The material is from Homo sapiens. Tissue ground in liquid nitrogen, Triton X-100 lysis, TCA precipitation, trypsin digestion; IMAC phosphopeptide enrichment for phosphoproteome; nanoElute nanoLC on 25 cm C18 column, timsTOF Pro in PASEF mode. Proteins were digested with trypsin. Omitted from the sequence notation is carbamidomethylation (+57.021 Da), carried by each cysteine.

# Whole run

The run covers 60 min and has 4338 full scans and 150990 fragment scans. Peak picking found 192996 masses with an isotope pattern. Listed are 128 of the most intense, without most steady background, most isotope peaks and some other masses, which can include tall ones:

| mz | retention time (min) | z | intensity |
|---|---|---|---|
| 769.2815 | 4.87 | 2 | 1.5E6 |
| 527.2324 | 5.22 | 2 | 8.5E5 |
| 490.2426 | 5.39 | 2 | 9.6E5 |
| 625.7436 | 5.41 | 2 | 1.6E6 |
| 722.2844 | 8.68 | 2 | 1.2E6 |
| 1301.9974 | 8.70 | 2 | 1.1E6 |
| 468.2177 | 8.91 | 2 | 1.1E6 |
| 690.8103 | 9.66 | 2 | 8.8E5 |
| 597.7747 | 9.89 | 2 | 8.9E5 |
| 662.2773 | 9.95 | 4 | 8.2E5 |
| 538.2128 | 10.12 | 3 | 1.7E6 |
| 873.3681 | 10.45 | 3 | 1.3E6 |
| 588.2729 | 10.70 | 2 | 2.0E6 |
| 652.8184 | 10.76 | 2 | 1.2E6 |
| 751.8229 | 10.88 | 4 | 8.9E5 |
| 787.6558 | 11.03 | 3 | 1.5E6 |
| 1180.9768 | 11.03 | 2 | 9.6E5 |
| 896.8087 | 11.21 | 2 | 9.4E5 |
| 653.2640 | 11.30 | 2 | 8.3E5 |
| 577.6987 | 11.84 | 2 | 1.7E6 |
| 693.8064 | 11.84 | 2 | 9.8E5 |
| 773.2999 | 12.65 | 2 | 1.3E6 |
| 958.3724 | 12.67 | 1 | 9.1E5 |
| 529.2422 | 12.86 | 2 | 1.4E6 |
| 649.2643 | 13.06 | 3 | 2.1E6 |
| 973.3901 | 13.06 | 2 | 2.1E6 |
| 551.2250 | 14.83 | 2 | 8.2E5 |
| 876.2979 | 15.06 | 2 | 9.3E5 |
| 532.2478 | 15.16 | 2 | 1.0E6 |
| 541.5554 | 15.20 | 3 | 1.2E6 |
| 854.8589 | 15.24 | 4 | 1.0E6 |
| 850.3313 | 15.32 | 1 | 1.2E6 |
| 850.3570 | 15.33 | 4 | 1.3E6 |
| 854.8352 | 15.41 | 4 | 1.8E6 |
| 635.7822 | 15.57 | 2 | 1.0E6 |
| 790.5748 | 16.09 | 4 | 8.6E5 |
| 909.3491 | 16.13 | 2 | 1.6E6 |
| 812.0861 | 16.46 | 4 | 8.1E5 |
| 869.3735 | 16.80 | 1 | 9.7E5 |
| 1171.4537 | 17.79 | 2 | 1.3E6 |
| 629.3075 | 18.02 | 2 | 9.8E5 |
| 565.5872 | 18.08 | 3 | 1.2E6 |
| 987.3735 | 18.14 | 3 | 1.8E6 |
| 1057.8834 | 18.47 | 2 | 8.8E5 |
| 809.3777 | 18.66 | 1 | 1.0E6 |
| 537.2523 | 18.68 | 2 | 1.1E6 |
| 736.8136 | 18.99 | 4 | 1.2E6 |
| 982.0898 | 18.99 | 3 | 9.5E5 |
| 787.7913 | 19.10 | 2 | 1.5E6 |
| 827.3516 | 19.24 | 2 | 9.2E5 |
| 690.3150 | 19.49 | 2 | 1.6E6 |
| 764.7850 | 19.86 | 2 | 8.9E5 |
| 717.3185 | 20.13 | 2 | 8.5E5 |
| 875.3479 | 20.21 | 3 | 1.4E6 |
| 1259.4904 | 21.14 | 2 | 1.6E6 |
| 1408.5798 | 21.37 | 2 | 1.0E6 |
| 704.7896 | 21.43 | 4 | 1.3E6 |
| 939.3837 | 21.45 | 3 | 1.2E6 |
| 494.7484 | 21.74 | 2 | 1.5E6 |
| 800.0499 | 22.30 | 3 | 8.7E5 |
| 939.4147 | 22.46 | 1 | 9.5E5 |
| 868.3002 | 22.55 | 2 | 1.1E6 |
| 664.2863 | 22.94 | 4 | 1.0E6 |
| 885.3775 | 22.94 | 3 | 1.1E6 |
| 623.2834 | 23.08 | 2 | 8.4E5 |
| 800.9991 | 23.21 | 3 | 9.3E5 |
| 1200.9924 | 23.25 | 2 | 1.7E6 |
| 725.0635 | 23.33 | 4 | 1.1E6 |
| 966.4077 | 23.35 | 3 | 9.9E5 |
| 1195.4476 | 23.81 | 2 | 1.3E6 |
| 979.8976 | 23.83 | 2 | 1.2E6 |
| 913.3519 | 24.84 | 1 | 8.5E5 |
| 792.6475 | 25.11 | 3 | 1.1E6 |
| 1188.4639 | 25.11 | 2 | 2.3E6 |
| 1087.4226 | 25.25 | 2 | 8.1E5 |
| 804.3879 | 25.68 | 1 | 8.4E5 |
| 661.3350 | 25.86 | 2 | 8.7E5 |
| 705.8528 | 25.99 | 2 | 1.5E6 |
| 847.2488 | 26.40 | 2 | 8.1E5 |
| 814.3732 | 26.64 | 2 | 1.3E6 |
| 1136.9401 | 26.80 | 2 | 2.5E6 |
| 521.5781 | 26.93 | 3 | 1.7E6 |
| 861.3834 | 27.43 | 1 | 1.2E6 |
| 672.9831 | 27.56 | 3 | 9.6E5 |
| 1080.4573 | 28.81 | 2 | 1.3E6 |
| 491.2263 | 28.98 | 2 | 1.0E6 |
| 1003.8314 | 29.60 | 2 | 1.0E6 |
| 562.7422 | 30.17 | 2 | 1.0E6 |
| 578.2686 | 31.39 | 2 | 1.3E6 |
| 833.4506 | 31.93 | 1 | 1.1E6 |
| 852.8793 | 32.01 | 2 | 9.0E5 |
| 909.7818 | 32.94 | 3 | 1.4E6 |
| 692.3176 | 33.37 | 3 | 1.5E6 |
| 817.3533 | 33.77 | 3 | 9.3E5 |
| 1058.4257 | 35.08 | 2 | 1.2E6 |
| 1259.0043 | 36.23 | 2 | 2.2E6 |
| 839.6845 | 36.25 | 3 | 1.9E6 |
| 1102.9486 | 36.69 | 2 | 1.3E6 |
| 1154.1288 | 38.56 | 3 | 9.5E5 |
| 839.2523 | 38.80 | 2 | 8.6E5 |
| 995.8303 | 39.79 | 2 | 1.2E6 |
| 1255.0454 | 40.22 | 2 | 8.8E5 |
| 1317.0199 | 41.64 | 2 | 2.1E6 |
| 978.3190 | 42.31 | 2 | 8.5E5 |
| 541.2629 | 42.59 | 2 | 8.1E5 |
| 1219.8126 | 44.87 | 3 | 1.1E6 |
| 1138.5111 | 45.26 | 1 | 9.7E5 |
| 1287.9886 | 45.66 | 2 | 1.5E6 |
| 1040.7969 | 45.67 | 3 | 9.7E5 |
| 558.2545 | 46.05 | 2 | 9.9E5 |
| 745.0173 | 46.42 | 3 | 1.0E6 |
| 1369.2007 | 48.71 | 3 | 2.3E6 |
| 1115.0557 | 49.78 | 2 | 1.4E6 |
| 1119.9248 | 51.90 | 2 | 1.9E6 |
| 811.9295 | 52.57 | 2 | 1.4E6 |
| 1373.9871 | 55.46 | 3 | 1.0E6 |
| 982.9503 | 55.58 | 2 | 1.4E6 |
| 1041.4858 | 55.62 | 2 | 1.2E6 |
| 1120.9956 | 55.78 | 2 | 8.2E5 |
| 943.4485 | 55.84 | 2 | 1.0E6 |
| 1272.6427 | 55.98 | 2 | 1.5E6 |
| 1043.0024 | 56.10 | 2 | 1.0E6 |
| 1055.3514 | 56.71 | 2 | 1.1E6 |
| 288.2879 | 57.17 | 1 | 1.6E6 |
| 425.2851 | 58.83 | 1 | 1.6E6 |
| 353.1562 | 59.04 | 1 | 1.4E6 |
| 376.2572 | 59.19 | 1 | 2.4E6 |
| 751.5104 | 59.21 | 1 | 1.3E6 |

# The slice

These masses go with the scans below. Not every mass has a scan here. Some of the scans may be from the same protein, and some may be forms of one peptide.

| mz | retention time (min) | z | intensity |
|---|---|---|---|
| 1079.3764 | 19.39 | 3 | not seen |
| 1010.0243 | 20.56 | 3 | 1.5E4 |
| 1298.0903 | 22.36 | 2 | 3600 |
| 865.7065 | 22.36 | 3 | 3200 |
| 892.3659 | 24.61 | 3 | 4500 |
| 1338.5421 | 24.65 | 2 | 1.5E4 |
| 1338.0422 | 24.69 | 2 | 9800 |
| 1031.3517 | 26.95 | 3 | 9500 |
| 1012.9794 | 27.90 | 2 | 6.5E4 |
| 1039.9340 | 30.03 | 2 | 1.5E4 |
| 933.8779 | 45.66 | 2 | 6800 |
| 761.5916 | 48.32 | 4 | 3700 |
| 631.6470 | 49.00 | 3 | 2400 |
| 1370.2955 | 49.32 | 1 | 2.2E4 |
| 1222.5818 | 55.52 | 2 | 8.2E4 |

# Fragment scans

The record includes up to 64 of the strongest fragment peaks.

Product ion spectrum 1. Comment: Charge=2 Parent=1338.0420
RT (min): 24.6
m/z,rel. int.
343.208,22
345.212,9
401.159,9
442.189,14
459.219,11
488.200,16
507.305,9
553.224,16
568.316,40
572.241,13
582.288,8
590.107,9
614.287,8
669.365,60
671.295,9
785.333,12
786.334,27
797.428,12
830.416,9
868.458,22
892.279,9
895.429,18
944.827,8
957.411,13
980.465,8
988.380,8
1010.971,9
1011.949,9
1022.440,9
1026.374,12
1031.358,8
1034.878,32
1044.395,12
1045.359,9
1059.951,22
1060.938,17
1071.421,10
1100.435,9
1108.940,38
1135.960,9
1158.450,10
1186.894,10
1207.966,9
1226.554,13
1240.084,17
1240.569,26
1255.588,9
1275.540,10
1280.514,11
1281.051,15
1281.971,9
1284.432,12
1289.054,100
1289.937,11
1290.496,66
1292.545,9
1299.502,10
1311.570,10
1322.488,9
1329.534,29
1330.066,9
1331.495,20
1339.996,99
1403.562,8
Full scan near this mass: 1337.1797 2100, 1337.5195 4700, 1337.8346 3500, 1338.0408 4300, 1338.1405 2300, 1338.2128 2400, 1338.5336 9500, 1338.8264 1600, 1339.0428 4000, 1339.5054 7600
Interpretation: SASNVPSGKS[+79.9663]T[+79.9663]DEEEEAQTPQAPR (prob. 65%); alternatively SASNVPS[+79.9663]GKS[+79.9663]TDEEEEAQTPQAPR (prob. 15%); alternatively SASNVPS[+79.9663]GKST[+79.9663]DEEEEAQTPQAPR (prob. 10%)
These differ only in where the modification sits.
From: REST corepressor 3 (RCOR3, Q9P2K3)
Ion assignments under the best match:
* 343.208 = y(3)
* 442.189 = b(5)-17
* 459.219 = b(5)
* 568.316 = y(5)
* 669.365 = y(6)
* 797.428 = y(7)
* 868.458 = y(8)
* 980.465 = y(9)-17
* 988.380 = y(16)^2
* 1059.951 = y(19)-98^2
* 1100.435 = y(19)-17^2
* 1108.940 = y(19)^2
* 1255.588 = y(11)
* 1289.054 = prec-98^2
* 1329.534 = prec-17^2

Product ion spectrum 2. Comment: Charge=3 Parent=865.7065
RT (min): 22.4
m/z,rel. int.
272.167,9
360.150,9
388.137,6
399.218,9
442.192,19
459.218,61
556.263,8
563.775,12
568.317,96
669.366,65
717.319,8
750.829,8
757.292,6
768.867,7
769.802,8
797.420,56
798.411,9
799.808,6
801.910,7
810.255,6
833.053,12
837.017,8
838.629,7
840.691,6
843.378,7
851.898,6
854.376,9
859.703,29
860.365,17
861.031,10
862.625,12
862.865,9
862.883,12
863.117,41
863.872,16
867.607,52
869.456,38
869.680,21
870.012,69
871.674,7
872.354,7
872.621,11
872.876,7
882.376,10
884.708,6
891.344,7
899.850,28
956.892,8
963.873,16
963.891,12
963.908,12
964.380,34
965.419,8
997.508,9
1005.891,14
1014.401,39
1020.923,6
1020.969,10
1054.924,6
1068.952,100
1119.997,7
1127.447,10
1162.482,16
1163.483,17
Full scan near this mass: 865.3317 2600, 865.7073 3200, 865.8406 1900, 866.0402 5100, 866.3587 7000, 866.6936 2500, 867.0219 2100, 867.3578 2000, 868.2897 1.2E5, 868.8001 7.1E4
Interpretation: SASNVPSGKS[+79.9663]TDEEEEAQTPQAPR (prob. 40%); alternatively SASNVPS[+79.9663]GKSTDEEEEAQTPQAPR (prob. 35%); alternatively SASNVPSGKST[+79.9663]DEEEEAQTPQAPR (prob. 15%)
These differ only in where the modification sits.
From: REST corepressor 3 (RCOR3, Q9P2K3)
Ion assignments under the best match:
* 272.167 = y(2)
* 360.150 = b(4)
* 399.218 = y(7)^2
* 442.192 = b(5)-17
* 459.218 = b(5)
* 556.263 = b(6)
* 563.775 = y(10)^2
* 568.317 = y(5)
* 669.366 = y(6)
* 750.829 = b(15)-98^2
* 797.420 = y(7)
* 799.808 = b(15)^2
* 833.053 = prec-98^3
* 859.703 = prec-18^3
* 891.344 = b(17)-17^2
* 899.850 = b(17)^2
* 963.891 = b(18)^2
* 965.419 = b(19)-98^2
* 997.508 = y(9)
* 1005.891 = b(19)-17^2
* 1014.401 = b(19)^2
* 1068.952 = y(19)^2
* 1162.482 = b(22)^2

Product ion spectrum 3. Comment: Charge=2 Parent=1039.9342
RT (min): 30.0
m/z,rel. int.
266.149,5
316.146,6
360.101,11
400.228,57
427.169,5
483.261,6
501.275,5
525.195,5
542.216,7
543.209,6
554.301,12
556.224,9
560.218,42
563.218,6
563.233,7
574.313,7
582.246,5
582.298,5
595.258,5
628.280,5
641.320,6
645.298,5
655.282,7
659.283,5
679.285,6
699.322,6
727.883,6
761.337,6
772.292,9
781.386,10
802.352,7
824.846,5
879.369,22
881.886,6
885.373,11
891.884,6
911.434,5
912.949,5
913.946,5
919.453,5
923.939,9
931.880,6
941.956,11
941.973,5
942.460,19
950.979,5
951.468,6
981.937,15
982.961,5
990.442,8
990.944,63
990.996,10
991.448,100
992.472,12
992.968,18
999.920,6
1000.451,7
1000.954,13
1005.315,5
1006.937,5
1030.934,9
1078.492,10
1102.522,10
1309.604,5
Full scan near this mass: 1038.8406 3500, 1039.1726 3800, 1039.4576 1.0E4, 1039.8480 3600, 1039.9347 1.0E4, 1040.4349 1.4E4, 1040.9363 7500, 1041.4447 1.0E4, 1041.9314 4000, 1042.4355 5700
Interpretation: SIDDEITEAKS[+79.9663]GTAT[+79.9663]PQR (prob. 65%); alternatively SIDDEITEAKSGT[+79.9663]AT[+79.9663]PQR (prob. 20%)
These differ only in where the modification sits.
From: 5'-AMP-activated protein kinase catalytic subunit alpha-1 (PRKAA1, Q13131)
Ion assignments under the best match:
* 316.146 = b(3)
* 360.101 = int DDE
* 400.228 = y(3)
* 483.261 = y(4)-98
* 554.301 = y(5)-98
* 560.218 = b(5)
* 563.233 = y(4)-18
* 824.846 = y(14)^2
* 879.369 = y(8)-98
* 885.373 = b(8)-18
* 990.944 = prec-98^2
* 991.448 = prec-98^2 M+1
* 1030.934 = prec-18^2
* 1078.492 = y(10)-98
* 1102.522 = b(10)

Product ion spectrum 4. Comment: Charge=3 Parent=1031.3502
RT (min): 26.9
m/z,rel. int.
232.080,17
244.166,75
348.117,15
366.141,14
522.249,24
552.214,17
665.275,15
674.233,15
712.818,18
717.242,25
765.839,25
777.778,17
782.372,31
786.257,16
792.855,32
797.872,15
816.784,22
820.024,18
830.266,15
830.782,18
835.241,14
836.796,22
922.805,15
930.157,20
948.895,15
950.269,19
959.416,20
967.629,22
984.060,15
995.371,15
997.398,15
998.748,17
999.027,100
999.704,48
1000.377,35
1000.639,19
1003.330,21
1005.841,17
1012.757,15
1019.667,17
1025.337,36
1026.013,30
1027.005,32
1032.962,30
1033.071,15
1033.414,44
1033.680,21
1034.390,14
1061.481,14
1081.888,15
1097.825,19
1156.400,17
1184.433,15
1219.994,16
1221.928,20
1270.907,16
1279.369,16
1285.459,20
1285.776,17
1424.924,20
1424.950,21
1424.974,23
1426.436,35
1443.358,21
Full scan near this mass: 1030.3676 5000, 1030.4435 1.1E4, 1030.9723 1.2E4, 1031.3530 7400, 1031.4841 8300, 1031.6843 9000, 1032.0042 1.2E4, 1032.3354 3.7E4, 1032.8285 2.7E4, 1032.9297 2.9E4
Interpretation: HNQGDS[+79.9663]DDDVEETHPMDGNDS[+79.9663]DYDPK (prob. 20%); alternatively HNQGDSDDDVEET[+79.9663]HPMDGNDS[+79.9663]DYDPK (prob. 20%); alternatively HNQGDS[+79.9663]DDDVEETHPMDGNDSDY[+79.9663]DPK (prob. 5%); alternatively HNQGDS[+79.9663]DDDVEET[+79.9663]HPMDGNDSDYDPK (prob. 5%)
These differ only in where the modification sits.
From: REST corepressor 3 (RCOR3, Q9P2K3), if the peptide is right
Ion assignments under the best match:
* 244.166 = y(2)
* 522.249 = y(4)
* 552.214 = b(5)
* 717.242 = y(12)^2
* 786.257 = y(6)-18
* 830.266 = b(14)^2
* 1025.337 = prec-18^3
* 1221.928 = y(21)-98^2
* 1270.907 = y(21)^2
* 1424.950 = b(24)^2

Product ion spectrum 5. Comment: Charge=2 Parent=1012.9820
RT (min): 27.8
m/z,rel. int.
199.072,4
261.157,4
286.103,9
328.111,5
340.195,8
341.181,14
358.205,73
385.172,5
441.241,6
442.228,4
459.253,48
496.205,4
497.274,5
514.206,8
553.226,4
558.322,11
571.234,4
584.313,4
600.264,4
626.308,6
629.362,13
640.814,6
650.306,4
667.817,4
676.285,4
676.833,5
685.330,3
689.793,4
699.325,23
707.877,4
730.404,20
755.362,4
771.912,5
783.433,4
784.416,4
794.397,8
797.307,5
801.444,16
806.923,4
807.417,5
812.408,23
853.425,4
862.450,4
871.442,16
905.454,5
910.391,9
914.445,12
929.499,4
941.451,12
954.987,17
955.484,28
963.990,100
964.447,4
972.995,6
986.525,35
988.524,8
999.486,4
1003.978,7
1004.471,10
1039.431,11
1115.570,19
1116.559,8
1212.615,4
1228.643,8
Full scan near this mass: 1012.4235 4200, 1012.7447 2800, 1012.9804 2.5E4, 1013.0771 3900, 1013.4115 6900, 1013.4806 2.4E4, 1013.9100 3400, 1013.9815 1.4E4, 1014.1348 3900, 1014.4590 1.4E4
Interpretation: VSES[+79.9663]EGKLEGQATAVTPNK (prob. 80%); alternatively VS[+79.9663]ESEGKLEGQATAVTPNK (prob. 20%)
These differ only in where the modification sits.
From: Oxysterol-binding protein-related protein 11 (OSBPL11, Q9BXB4)
Ion assignments under the best match:
* 261.157 = y(2)
* 340.195 = y(3)-18
* 341.181 = y(3)-17
* 358.205 = y(3)
* 385.172 = b(4)-98
* 441.241 = y(4)-18
* 442.228 = y(4)-17
* 459.253 = y(4)
* 514.206 = b(5)-98
* 558.322 = y(5)
* 571.234 = b(6)-98
* 629.362 = y(6)
* 685.330 = b(14)-98^2
* 689.793 = b(13)-18^2
* 699.325 = b(7)-98
* 730.404 = y(7)
* 771.912 = y(15)^2
* 783.433 = y(8)-18
* 784.416 = y(8)-17
* 797.307 = b(7)
* 801.444 = y(8)
* 812.408 = b(8)-98
* 910.391 = b(8)
* 914.445 = y(18)-98^2
* 929.499 = y(9)
* 941.451 = b(9)-98
* 963.990 = prec-98^2
* 986.525 = y(10)
* 1003.978 = prec-18^2
* 1004.471 = prec-17^2
* 1039.431 = b(9)
* 1115.570 = y(11)
* 1228.643 = y(12)

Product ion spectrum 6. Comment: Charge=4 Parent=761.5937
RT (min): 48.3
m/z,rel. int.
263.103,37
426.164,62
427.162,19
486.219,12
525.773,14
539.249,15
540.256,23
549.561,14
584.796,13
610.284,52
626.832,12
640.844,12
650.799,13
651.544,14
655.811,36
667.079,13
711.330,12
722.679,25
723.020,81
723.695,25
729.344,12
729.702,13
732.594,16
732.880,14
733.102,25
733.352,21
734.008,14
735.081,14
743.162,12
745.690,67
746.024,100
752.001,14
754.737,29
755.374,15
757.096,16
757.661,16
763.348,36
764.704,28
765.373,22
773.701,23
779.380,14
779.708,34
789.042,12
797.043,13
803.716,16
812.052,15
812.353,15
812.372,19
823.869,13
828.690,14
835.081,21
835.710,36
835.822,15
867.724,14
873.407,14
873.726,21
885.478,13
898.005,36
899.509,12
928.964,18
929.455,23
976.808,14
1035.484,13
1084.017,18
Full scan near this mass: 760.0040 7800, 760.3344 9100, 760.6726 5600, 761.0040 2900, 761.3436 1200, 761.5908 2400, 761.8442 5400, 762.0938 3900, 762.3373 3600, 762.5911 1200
Interpretation: DFYLATS[+79.9663]PPDSFLDDHHLTRPHPER (prob. 85%)
From: 5'-AMP-activated protein kinase catalytic subunit alpha-1 (PRKAA1, Q13131)
Ion assignments:
* 263.103 = b(2)
* 426.164 = b(3)
* 539.249 = b(4)
* 610.284 = b(5)
* 711.330 = b(6)
* 722.679 = y(18)^3
* 755.374 = y(12)^2
* 757.096 = prec-18^4
* 835.710 = y(21)^3
* 873.407 = y(22)^3
* 928.964 = y(15)^2

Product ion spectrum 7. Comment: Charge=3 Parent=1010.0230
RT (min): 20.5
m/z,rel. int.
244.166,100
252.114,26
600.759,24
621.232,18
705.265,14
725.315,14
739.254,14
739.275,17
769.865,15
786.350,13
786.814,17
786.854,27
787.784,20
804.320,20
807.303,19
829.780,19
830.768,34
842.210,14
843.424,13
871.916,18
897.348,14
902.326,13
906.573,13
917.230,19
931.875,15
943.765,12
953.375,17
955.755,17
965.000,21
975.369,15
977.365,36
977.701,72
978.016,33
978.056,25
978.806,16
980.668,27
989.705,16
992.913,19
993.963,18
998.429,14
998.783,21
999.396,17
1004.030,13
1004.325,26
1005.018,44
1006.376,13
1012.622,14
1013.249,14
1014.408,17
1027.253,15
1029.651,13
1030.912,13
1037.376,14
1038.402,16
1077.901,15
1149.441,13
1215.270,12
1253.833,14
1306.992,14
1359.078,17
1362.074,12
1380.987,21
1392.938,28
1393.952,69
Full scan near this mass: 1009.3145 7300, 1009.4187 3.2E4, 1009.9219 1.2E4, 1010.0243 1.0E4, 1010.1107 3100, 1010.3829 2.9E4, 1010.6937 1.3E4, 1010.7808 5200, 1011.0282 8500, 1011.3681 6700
Interpretation: HNQGDS[+79.9663]DDDVEETHPM[+15.9949]DGNDSDYDPK (prob. 40%); alternatively HNQGDSDDDVEETHPM[+15.9949]DGNDSDY[+79.9663]DPK (prob. 10%)
These differ only in where the modification sits.
From: REST corepressor 3 (RCOR3, Q9P2K3), if the peptide is right
Ion assignments under the best match:
* 244.166 = y(2)
* 252.114 = b(2)
* 621.232 = b(6)-98
* 804.320 = y(14)^2
* 953.375 = y(8)
* 977.365 = prec-98^3
* 977.701 = prec-98^3 M+1
* 1004.030 = prec-18^3
* 1392.938 = b(24)^2

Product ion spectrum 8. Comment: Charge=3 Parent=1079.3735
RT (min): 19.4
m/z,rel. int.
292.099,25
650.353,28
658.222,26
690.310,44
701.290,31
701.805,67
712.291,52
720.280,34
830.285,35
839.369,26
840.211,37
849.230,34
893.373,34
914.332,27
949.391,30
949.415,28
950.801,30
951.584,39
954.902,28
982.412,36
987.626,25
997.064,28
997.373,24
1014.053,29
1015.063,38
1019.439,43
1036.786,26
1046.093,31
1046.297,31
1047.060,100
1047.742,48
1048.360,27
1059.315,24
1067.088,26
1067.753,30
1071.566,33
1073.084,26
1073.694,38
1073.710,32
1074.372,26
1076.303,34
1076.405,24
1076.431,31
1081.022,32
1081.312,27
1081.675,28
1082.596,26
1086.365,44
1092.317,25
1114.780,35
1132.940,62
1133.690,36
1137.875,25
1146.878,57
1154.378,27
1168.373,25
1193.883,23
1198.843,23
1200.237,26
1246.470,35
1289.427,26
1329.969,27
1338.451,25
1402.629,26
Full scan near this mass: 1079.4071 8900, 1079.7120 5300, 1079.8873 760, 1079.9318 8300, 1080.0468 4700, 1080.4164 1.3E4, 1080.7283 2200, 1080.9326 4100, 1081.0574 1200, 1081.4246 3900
Interpretation: HNQGDS[+79.9663]DDDVEETHPM[+15.9949]DGNDS[+79.9663]DYDPKK (prob. 50%)
From: REST corepressor 3 (RCOR3, Q9P2K3), if the peptide is right
Ion assignments:
* 650.353 = y(5)
* 830.285 = b(14)^2
* 949.415 = y(8)-98
* 1046.297 = b(9)-18
* 1073.710 = prec-17^3
* 1086.365 = b(19)-18^2

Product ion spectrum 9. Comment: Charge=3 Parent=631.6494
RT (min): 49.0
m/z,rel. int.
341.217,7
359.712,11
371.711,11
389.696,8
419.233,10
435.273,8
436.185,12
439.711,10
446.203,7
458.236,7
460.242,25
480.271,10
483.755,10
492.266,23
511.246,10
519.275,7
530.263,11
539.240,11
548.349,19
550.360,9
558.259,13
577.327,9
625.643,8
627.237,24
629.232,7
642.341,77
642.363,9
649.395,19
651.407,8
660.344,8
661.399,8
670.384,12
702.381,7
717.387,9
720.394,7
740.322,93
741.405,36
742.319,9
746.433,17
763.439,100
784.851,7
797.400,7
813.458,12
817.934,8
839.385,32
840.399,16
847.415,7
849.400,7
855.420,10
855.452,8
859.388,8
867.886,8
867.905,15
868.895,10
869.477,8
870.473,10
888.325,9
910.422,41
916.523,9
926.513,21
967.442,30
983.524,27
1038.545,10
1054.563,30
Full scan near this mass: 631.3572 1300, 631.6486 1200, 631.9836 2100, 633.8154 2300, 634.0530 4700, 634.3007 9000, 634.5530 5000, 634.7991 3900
Interpretation: AIHLITNYGAVLS[+79.9663]PSEK (prob. 95%)
From: Interleukin-1 receptor-associated kinase 3 (IRAK3, Q9Y616)
Ion assignments:
* 341.217 = int GAVL
* 435.273 = b(4)
* 460.242 = y(4)
* 483.755 = b(9)-17^2
* 492.266 = b(9)^2
* 519.275 = b(10)-17^2
* 548.349 = b(5)
* 577.327 = b(11)^2
* 625.643 = prec-18^3
* 627.237 = y(5)
* 642.341 = y(6)-98
* 649.395 = b(6)
* 740.322 = y(6)
* 741.405 = y(7)-98
* 746.433 = b(7)-17
* 763.439 = b(7)
* 839.385 = y(7)
* 869.477 = y(9)-98
* 910.422 = y(8)
* 926.513 = b(8)
* 967.442 = y(9)
* 983.524 = b(9)
* 1054.563 = b(10)

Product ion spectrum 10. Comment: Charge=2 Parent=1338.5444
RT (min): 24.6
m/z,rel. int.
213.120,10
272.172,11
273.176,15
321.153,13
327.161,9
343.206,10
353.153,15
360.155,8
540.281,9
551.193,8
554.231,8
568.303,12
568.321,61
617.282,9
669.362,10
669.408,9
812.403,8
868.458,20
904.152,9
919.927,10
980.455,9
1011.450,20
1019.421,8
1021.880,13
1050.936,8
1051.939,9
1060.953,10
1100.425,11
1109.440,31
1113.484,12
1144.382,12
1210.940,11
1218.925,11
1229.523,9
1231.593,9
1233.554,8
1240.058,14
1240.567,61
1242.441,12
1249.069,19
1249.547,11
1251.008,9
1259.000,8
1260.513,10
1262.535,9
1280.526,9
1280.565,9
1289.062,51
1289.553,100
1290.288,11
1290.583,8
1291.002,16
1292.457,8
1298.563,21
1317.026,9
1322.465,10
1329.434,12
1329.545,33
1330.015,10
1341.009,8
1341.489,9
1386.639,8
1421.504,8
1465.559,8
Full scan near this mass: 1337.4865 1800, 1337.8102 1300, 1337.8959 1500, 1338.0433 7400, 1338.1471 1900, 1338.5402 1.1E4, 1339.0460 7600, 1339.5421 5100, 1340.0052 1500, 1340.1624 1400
Interpretation: S[+79.9663]AS[+79.9663]NVPSGKSTDEEEEAQTPQAPR via the M+1 peak (prob. 20%); alternatively S[+79.9663]ASNVPSGKS[+79.9663]TDEEEEAQTPQAPR via the M+1 peak (prob. 10%); alternatively S[+79.9663]ASNVPSGKST[+79.9663]DEEEEAQTPQAPR via the M+1 peak (prob. 10%); alternatively SASNVPSGKS[+79.9663]T[+79.9663]DEEEEAQTPQAPR via the M+1 peak (prob. 5%)
These differ only in where the modification sits.
From: REST corepressor 3 (RCOR3, Q9P2K3), if the peptide is right
Ion assignments under the best match:
* 272.172 = y(2)
* 343.206 = y(3)
* 568.321 = y(5)
* 669.362 = y(6)
* 868.458 = y(8)
* 980.455 = y(18)^2
* 1251.008 = b(23)^2
* 1289.062 = prec-98^2
* 1329.545 = prec-17^2

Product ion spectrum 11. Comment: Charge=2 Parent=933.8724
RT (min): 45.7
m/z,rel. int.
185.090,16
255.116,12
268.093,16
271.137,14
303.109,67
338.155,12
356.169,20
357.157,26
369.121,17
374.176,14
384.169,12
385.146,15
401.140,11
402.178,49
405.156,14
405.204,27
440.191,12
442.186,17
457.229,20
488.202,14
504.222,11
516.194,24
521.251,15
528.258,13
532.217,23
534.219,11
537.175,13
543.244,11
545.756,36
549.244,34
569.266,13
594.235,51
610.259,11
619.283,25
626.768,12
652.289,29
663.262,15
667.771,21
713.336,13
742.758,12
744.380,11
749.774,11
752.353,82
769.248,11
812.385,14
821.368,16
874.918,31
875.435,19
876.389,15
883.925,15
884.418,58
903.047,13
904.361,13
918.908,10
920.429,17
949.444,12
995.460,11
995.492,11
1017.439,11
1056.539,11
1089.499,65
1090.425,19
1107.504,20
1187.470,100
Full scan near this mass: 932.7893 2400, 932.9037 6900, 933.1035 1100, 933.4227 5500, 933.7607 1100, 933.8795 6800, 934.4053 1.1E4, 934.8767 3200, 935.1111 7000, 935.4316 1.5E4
Interpretation: MNGVMFPGNS[+79.9663]PSYTER (prob. 98%)
From: Serine/threonine-protein phosphatase 4 regulatory subunit 2 (PPP4R2, Q9NY27)
Ion assignments:
* 185.090 = int PS
* 271.137 = int NGV
* 303.109 = b(3)
* 384.169 = b(4)-18
* 385.146 = b(4)-17
* 402.178 = b(4)
* 405.204 = y(3)
* 516.194 = b(5)-17
* 594.235 = y(10)^2
* 663.262 = b(6)-17
* 667.771 = y(11)^2
* 752.353 = y(6)
* 821.368 = y(7)-98
* 1017.439 = b(10)-98
* 1089.499 = y(10)-98
* 1090.425 = y(9)
* 1187.470 = y(10)

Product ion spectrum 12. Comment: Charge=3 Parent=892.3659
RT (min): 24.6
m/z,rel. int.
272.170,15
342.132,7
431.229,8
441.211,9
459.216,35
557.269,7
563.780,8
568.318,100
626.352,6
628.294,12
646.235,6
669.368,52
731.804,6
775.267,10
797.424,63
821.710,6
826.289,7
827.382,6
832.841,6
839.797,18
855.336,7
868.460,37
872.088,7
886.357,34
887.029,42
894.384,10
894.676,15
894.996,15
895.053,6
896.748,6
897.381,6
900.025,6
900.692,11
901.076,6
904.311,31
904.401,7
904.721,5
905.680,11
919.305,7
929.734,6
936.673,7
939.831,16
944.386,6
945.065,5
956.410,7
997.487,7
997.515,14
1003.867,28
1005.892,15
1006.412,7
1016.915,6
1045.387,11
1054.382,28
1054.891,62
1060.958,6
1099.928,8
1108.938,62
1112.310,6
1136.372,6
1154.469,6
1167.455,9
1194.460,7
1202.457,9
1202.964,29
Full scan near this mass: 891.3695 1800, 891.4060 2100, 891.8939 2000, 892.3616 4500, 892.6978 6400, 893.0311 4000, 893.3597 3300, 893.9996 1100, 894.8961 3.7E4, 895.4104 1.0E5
Interpretation: SASNVPS[+79.9663]GKS[+79.9663]TDEEEEAQTPQAPR (prob. 40%); alternatively SASNVPSGKS[+79.9663]T[+79.9663]DEEEEAQTPQAPR (prob. 25%); alternatively SASNVPS[+79.9663]GKST[+79.9663]DEEEEAQTPQAPR (prob. 20%)
These differ only in where the modification sits.
From: REST corepressor 3 (RCOR3, Q9P2K3)
Ion assignments under the best match:
* 272.170 = y(2)
* 441.211 = b(5)-18
* 459.216 = b(5)
* 563.780 = y(10)^2
* 568.318 = y(5)
* 628.294 = y(11)^2
* 646.235 = b(12)^2
* 669.368 = y(6)
* 775.267 = b(14)^2
* 797.424 = y(7)
* 839.797 = b(15)^2
* 855.336 = b(16)-98^2
* 868.460 = y(8)
* 886.357 = prec-18^3
* 904.311 = b(16)^2
* 939.831 = b(17)^2
* 997.515 = y(9)
* 1003.867 = b(18)^2
* 1045.387 = b(19)-18^2
* 1054.382 = b(19)^2
* 1054.891 = b(19)^2 M+1
* 1099.928 = y(19)-18^2
* 1108.938 = y(19)^2
* 1202.457 = b(22)^2

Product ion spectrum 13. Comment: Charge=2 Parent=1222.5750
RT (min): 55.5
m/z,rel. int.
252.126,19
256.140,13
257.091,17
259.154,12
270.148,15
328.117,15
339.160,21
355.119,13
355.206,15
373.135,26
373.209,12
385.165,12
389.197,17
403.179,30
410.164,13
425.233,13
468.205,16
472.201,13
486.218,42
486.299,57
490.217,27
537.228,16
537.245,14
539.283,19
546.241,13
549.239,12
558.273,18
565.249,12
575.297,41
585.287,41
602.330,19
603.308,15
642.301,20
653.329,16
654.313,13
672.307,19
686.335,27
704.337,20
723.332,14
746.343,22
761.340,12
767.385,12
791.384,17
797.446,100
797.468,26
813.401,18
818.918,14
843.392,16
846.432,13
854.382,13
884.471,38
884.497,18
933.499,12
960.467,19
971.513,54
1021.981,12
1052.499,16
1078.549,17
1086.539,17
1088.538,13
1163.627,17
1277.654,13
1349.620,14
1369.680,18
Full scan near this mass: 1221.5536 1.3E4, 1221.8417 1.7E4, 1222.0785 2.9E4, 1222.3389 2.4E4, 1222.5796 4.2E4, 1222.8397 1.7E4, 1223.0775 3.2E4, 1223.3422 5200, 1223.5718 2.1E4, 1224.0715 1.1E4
Interpretation: SSEVSLTSSVTS[+79.9663]LDSSPVDLTPR (prob. 65%); alternatively SSEVSLTSSVT[+79.9663]SLDSSPVDLTPR (prob. 25%)
These differ only in where the modification sits.
From: 5'-AMP-activated protein kinase catalytic subunit alpha-1 (PRKAA1, Q13131)
Ion assignments under the best match:
* 355.206 = y(3)-18
* 385.165 = b(4)-18
* 403.179 = b(4)
* 472.201 = b(5)-18
* 486.299 = y(4)
* 490.217 = b(5)
* 575.297 = a(6)
* 585.287 = b(6)-18
* 603.308 = b(6)
* 686.335 = b(7)-18
* 704.337 = b(7)
* 791.384 = b(8)
* 797.446 = y(7)
* 884.471 = y(8)
* 971.513 = y(9)
* 1086.539 = y(10)
* 1349.620 = y(12)-17
* 1369.680 = y(13)-98

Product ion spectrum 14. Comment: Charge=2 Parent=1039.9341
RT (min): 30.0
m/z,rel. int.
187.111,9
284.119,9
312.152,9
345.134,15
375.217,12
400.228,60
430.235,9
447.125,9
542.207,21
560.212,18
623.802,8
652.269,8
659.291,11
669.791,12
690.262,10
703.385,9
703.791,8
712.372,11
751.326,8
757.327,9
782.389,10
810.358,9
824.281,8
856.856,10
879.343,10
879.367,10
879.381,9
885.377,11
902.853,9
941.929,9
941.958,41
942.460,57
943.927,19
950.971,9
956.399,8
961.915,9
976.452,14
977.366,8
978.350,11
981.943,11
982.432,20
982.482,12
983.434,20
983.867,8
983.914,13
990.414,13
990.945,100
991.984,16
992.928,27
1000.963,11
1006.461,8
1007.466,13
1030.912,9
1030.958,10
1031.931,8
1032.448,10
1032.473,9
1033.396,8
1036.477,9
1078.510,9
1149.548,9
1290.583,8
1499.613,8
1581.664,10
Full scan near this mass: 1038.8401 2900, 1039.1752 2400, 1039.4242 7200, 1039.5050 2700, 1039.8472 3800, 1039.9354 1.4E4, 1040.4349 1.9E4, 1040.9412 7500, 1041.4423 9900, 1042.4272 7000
Interpretation: SIDDEITEAKS[+79.9663]GTAT[+79.9663]PQR (prob. 80%); alternatively SIDDEITEAKS[+79.9663]GT[+79.9663]ATPQR (prob. 5%)
These differ only in where the modification sits.
From: 5'-AMP-activated protein kinase catalytic subunit alpha-1 (PRKAA1, Q13131)
Ion assignments under the best match:
* 400.228 = y(3)
* 542.207 = b(5)-18
* 560.212 = b(5)
* 652.269 = y(5)
* 703.791 = y(12)^2
* 712.372 = y(7)-98
* 751.326 = y(13)-18^2
* 810.358 = y(7)
* 879.367 = y(8)-98
* 885.377 = b(8)-18
* 977.366 = y(8)
* 990.945 = prec-98^2
* 1007.466 = y(9)-98
* 1030.912 = prec-18^2
* 1078.510 = y(10)-98
* 1581.664 = b(15)-98

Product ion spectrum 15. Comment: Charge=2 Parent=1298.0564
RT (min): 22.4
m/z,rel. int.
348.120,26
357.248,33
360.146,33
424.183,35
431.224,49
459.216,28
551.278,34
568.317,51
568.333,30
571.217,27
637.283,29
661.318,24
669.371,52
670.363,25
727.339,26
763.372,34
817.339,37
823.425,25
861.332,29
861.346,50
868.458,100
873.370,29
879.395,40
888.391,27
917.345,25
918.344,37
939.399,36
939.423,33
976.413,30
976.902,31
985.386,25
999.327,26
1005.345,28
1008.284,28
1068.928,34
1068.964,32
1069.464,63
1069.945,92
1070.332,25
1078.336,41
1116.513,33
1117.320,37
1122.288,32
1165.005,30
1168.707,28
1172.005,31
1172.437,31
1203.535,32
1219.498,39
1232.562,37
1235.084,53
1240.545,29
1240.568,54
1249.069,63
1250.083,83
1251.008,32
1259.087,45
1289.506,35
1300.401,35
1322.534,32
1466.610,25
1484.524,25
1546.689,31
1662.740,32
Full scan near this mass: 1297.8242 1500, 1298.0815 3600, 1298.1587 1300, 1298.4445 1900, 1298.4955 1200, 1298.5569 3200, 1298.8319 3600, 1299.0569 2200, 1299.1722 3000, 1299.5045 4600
Interpretation: SASNVPSGKS[+79.9663]TDEEEEAQTPQAPR (prob. 45%); alternatively SASNVPSGKST[+79.9663]DEEEEAQTPQAPR (prob. 35%); alternatively SASNVPS[+79.9663]GKSTDEEEEAQTPQAPR (prob. 10%)
These differ only in where the modification sits.
From: REST corepressor 3 (RCOR3, Q9P2K3)
Ion assignments under the best match:
* 360.146 = b(4)
* 431.224 = a(5)
* 459.216 = b(5)
* 568.317 = y(5)
* 669.371 = y(6)
* 868.458 = y(8)
* 939.399 = y(16)-18^2
* 976.902 = y(17)^2
* 1068.964 = y(19)^2
* 1069.464 = y(19)^2 M+1
* 1249.069 = prec-98^2
* 1322.534 = b(13)-18

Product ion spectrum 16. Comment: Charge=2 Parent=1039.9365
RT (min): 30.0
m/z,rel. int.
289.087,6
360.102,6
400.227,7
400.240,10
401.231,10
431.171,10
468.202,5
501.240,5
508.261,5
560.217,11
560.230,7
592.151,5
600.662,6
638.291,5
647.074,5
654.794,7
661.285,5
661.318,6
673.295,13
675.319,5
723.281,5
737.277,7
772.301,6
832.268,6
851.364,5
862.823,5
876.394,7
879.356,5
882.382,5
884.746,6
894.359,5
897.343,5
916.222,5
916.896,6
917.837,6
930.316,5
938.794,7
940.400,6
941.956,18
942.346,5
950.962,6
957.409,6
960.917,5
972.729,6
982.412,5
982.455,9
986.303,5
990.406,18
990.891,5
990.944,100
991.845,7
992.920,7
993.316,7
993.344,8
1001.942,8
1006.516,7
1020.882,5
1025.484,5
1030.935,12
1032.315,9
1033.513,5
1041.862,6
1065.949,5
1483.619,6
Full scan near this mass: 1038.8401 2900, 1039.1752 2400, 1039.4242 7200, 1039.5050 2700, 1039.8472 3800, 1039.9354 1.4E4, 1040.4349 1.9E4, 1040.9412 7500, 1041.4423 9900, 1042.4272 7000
Interpretation: SIDDEITEAKS[+79.9663]GTAT[+79.9663]PQR (prob. 45%); alternatively SIDDEIT[+79.9663]EAKSGTAT[+79.9663]PQR (prob. 15%); alternatively SIDDEITEAKS[+79.9663]GT[+79.9663]ATPQR (prob. 10%); alternatively SIDDEITEAKSGT[+79.9663]AT[+79.9663]PQR (prob. 5%)
These differ only in where the modification sits.
From: 5'-AMP-activated protein kinase catalytic subunit alpha-1 (PRKAA1, Q13131), if the peptide is right
Ion assignments under the best match:
* 360.102 = int DDE
* 400.227 = y(3)
* 431.171 = b(4)
* 560.217 = b(5)
* 654.794 = y(12)-98^2
* 673.295 = b(6)
* 879.356 = y(8)-98
* 882.382 = y(15)^2
* 990.944 = prec-98^2
* 1030.935 = prec-18^2

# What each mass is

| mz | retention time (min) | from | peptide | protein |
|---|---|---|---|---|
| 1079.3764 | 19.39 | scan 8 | HNQGDS[+79.9663]DDDVEETHPM[+15.9949]DGNDS[+79.9663]DYDPKK (uncertain) | RCOR3, if the peptide is right |
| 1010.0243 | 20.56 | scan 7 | HNQGDS[+79.9663]DDDVEETHPM[+15.9949]DGNDSDYDPK (only a guess) | RCOR3, if the peptide is right |
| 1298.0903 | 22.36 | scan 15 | SASNVPSGKS[+79.9663]TDEEEEAQTPQAPR (site uncertain) | RCOR3 |
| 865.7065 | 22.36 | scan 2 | SASNVPSGKS[+79.9663]TDEEEEAQTPQAPR (site uncertain) | RCOR3 |
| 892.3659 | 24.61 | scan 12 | SASNVPS[+79.9663]GKS[+79.9663]TDEEEEAQTPQAPR (site uncertain) | RCOR3 |
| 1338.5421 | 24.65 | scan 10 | S[+79.9663]AS[+79.9663]NVPSGKSTDEEEEAQTPQAPR via the M+1 peak (only a guess) | RCOR3, if the peptide is right |
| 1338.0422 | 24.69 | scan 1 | SASNVPSGKS[+79.9663]T[+79.9663]DEEEEAQTPQAPR (site uncertain) | RCOR3 |
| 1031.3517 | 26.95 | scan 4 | HNQGDS[+79.9663]DDDVEETHPMDGNDS[+79.9663]DYDPK (only a guess) | RCOR3, if the peptide is right |
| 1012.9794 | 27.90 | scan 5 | VSES[+79.9663]EGKLEGQATAVTPNK (site uncertain) | OSBPL11 |
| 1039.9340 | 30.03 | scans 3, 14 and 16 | SIDDEITEAKS[+79.9663]GTAT[+79.9663]PQR (site uncertain) | PRKAA1 |
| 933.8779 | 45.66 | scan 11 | MNGVMFPGNS[+79.9663]PSYTER | PPP4R2 |
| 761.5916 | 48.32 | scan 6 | DFYLATS[+79.9663]PPDSFLDDHHLTRPHPER | PRKAA1 |
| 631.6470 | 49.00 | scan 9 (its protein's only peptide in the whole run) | AIHLITNYGAVLS[+79.9663]PSEK | IRAK3 (rests on one peptide) |
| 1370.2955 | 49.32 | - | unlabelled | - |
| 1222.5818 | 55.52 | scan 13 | SSEVSLTSSVTS[+79.9663]LDSSPVDLTPR (site uncertain) | PRKAA1 |

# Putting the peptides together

- Scans 3, 6, 13 and 14: 3 peptides of 5'-AMP-activated protein kinase catalytic subunit alpha-1 (PRKAA1, Q13131). These scans cover residues 350-374, 476-493 and 516-538 of its 559 residues. Scan 16 may belong here too.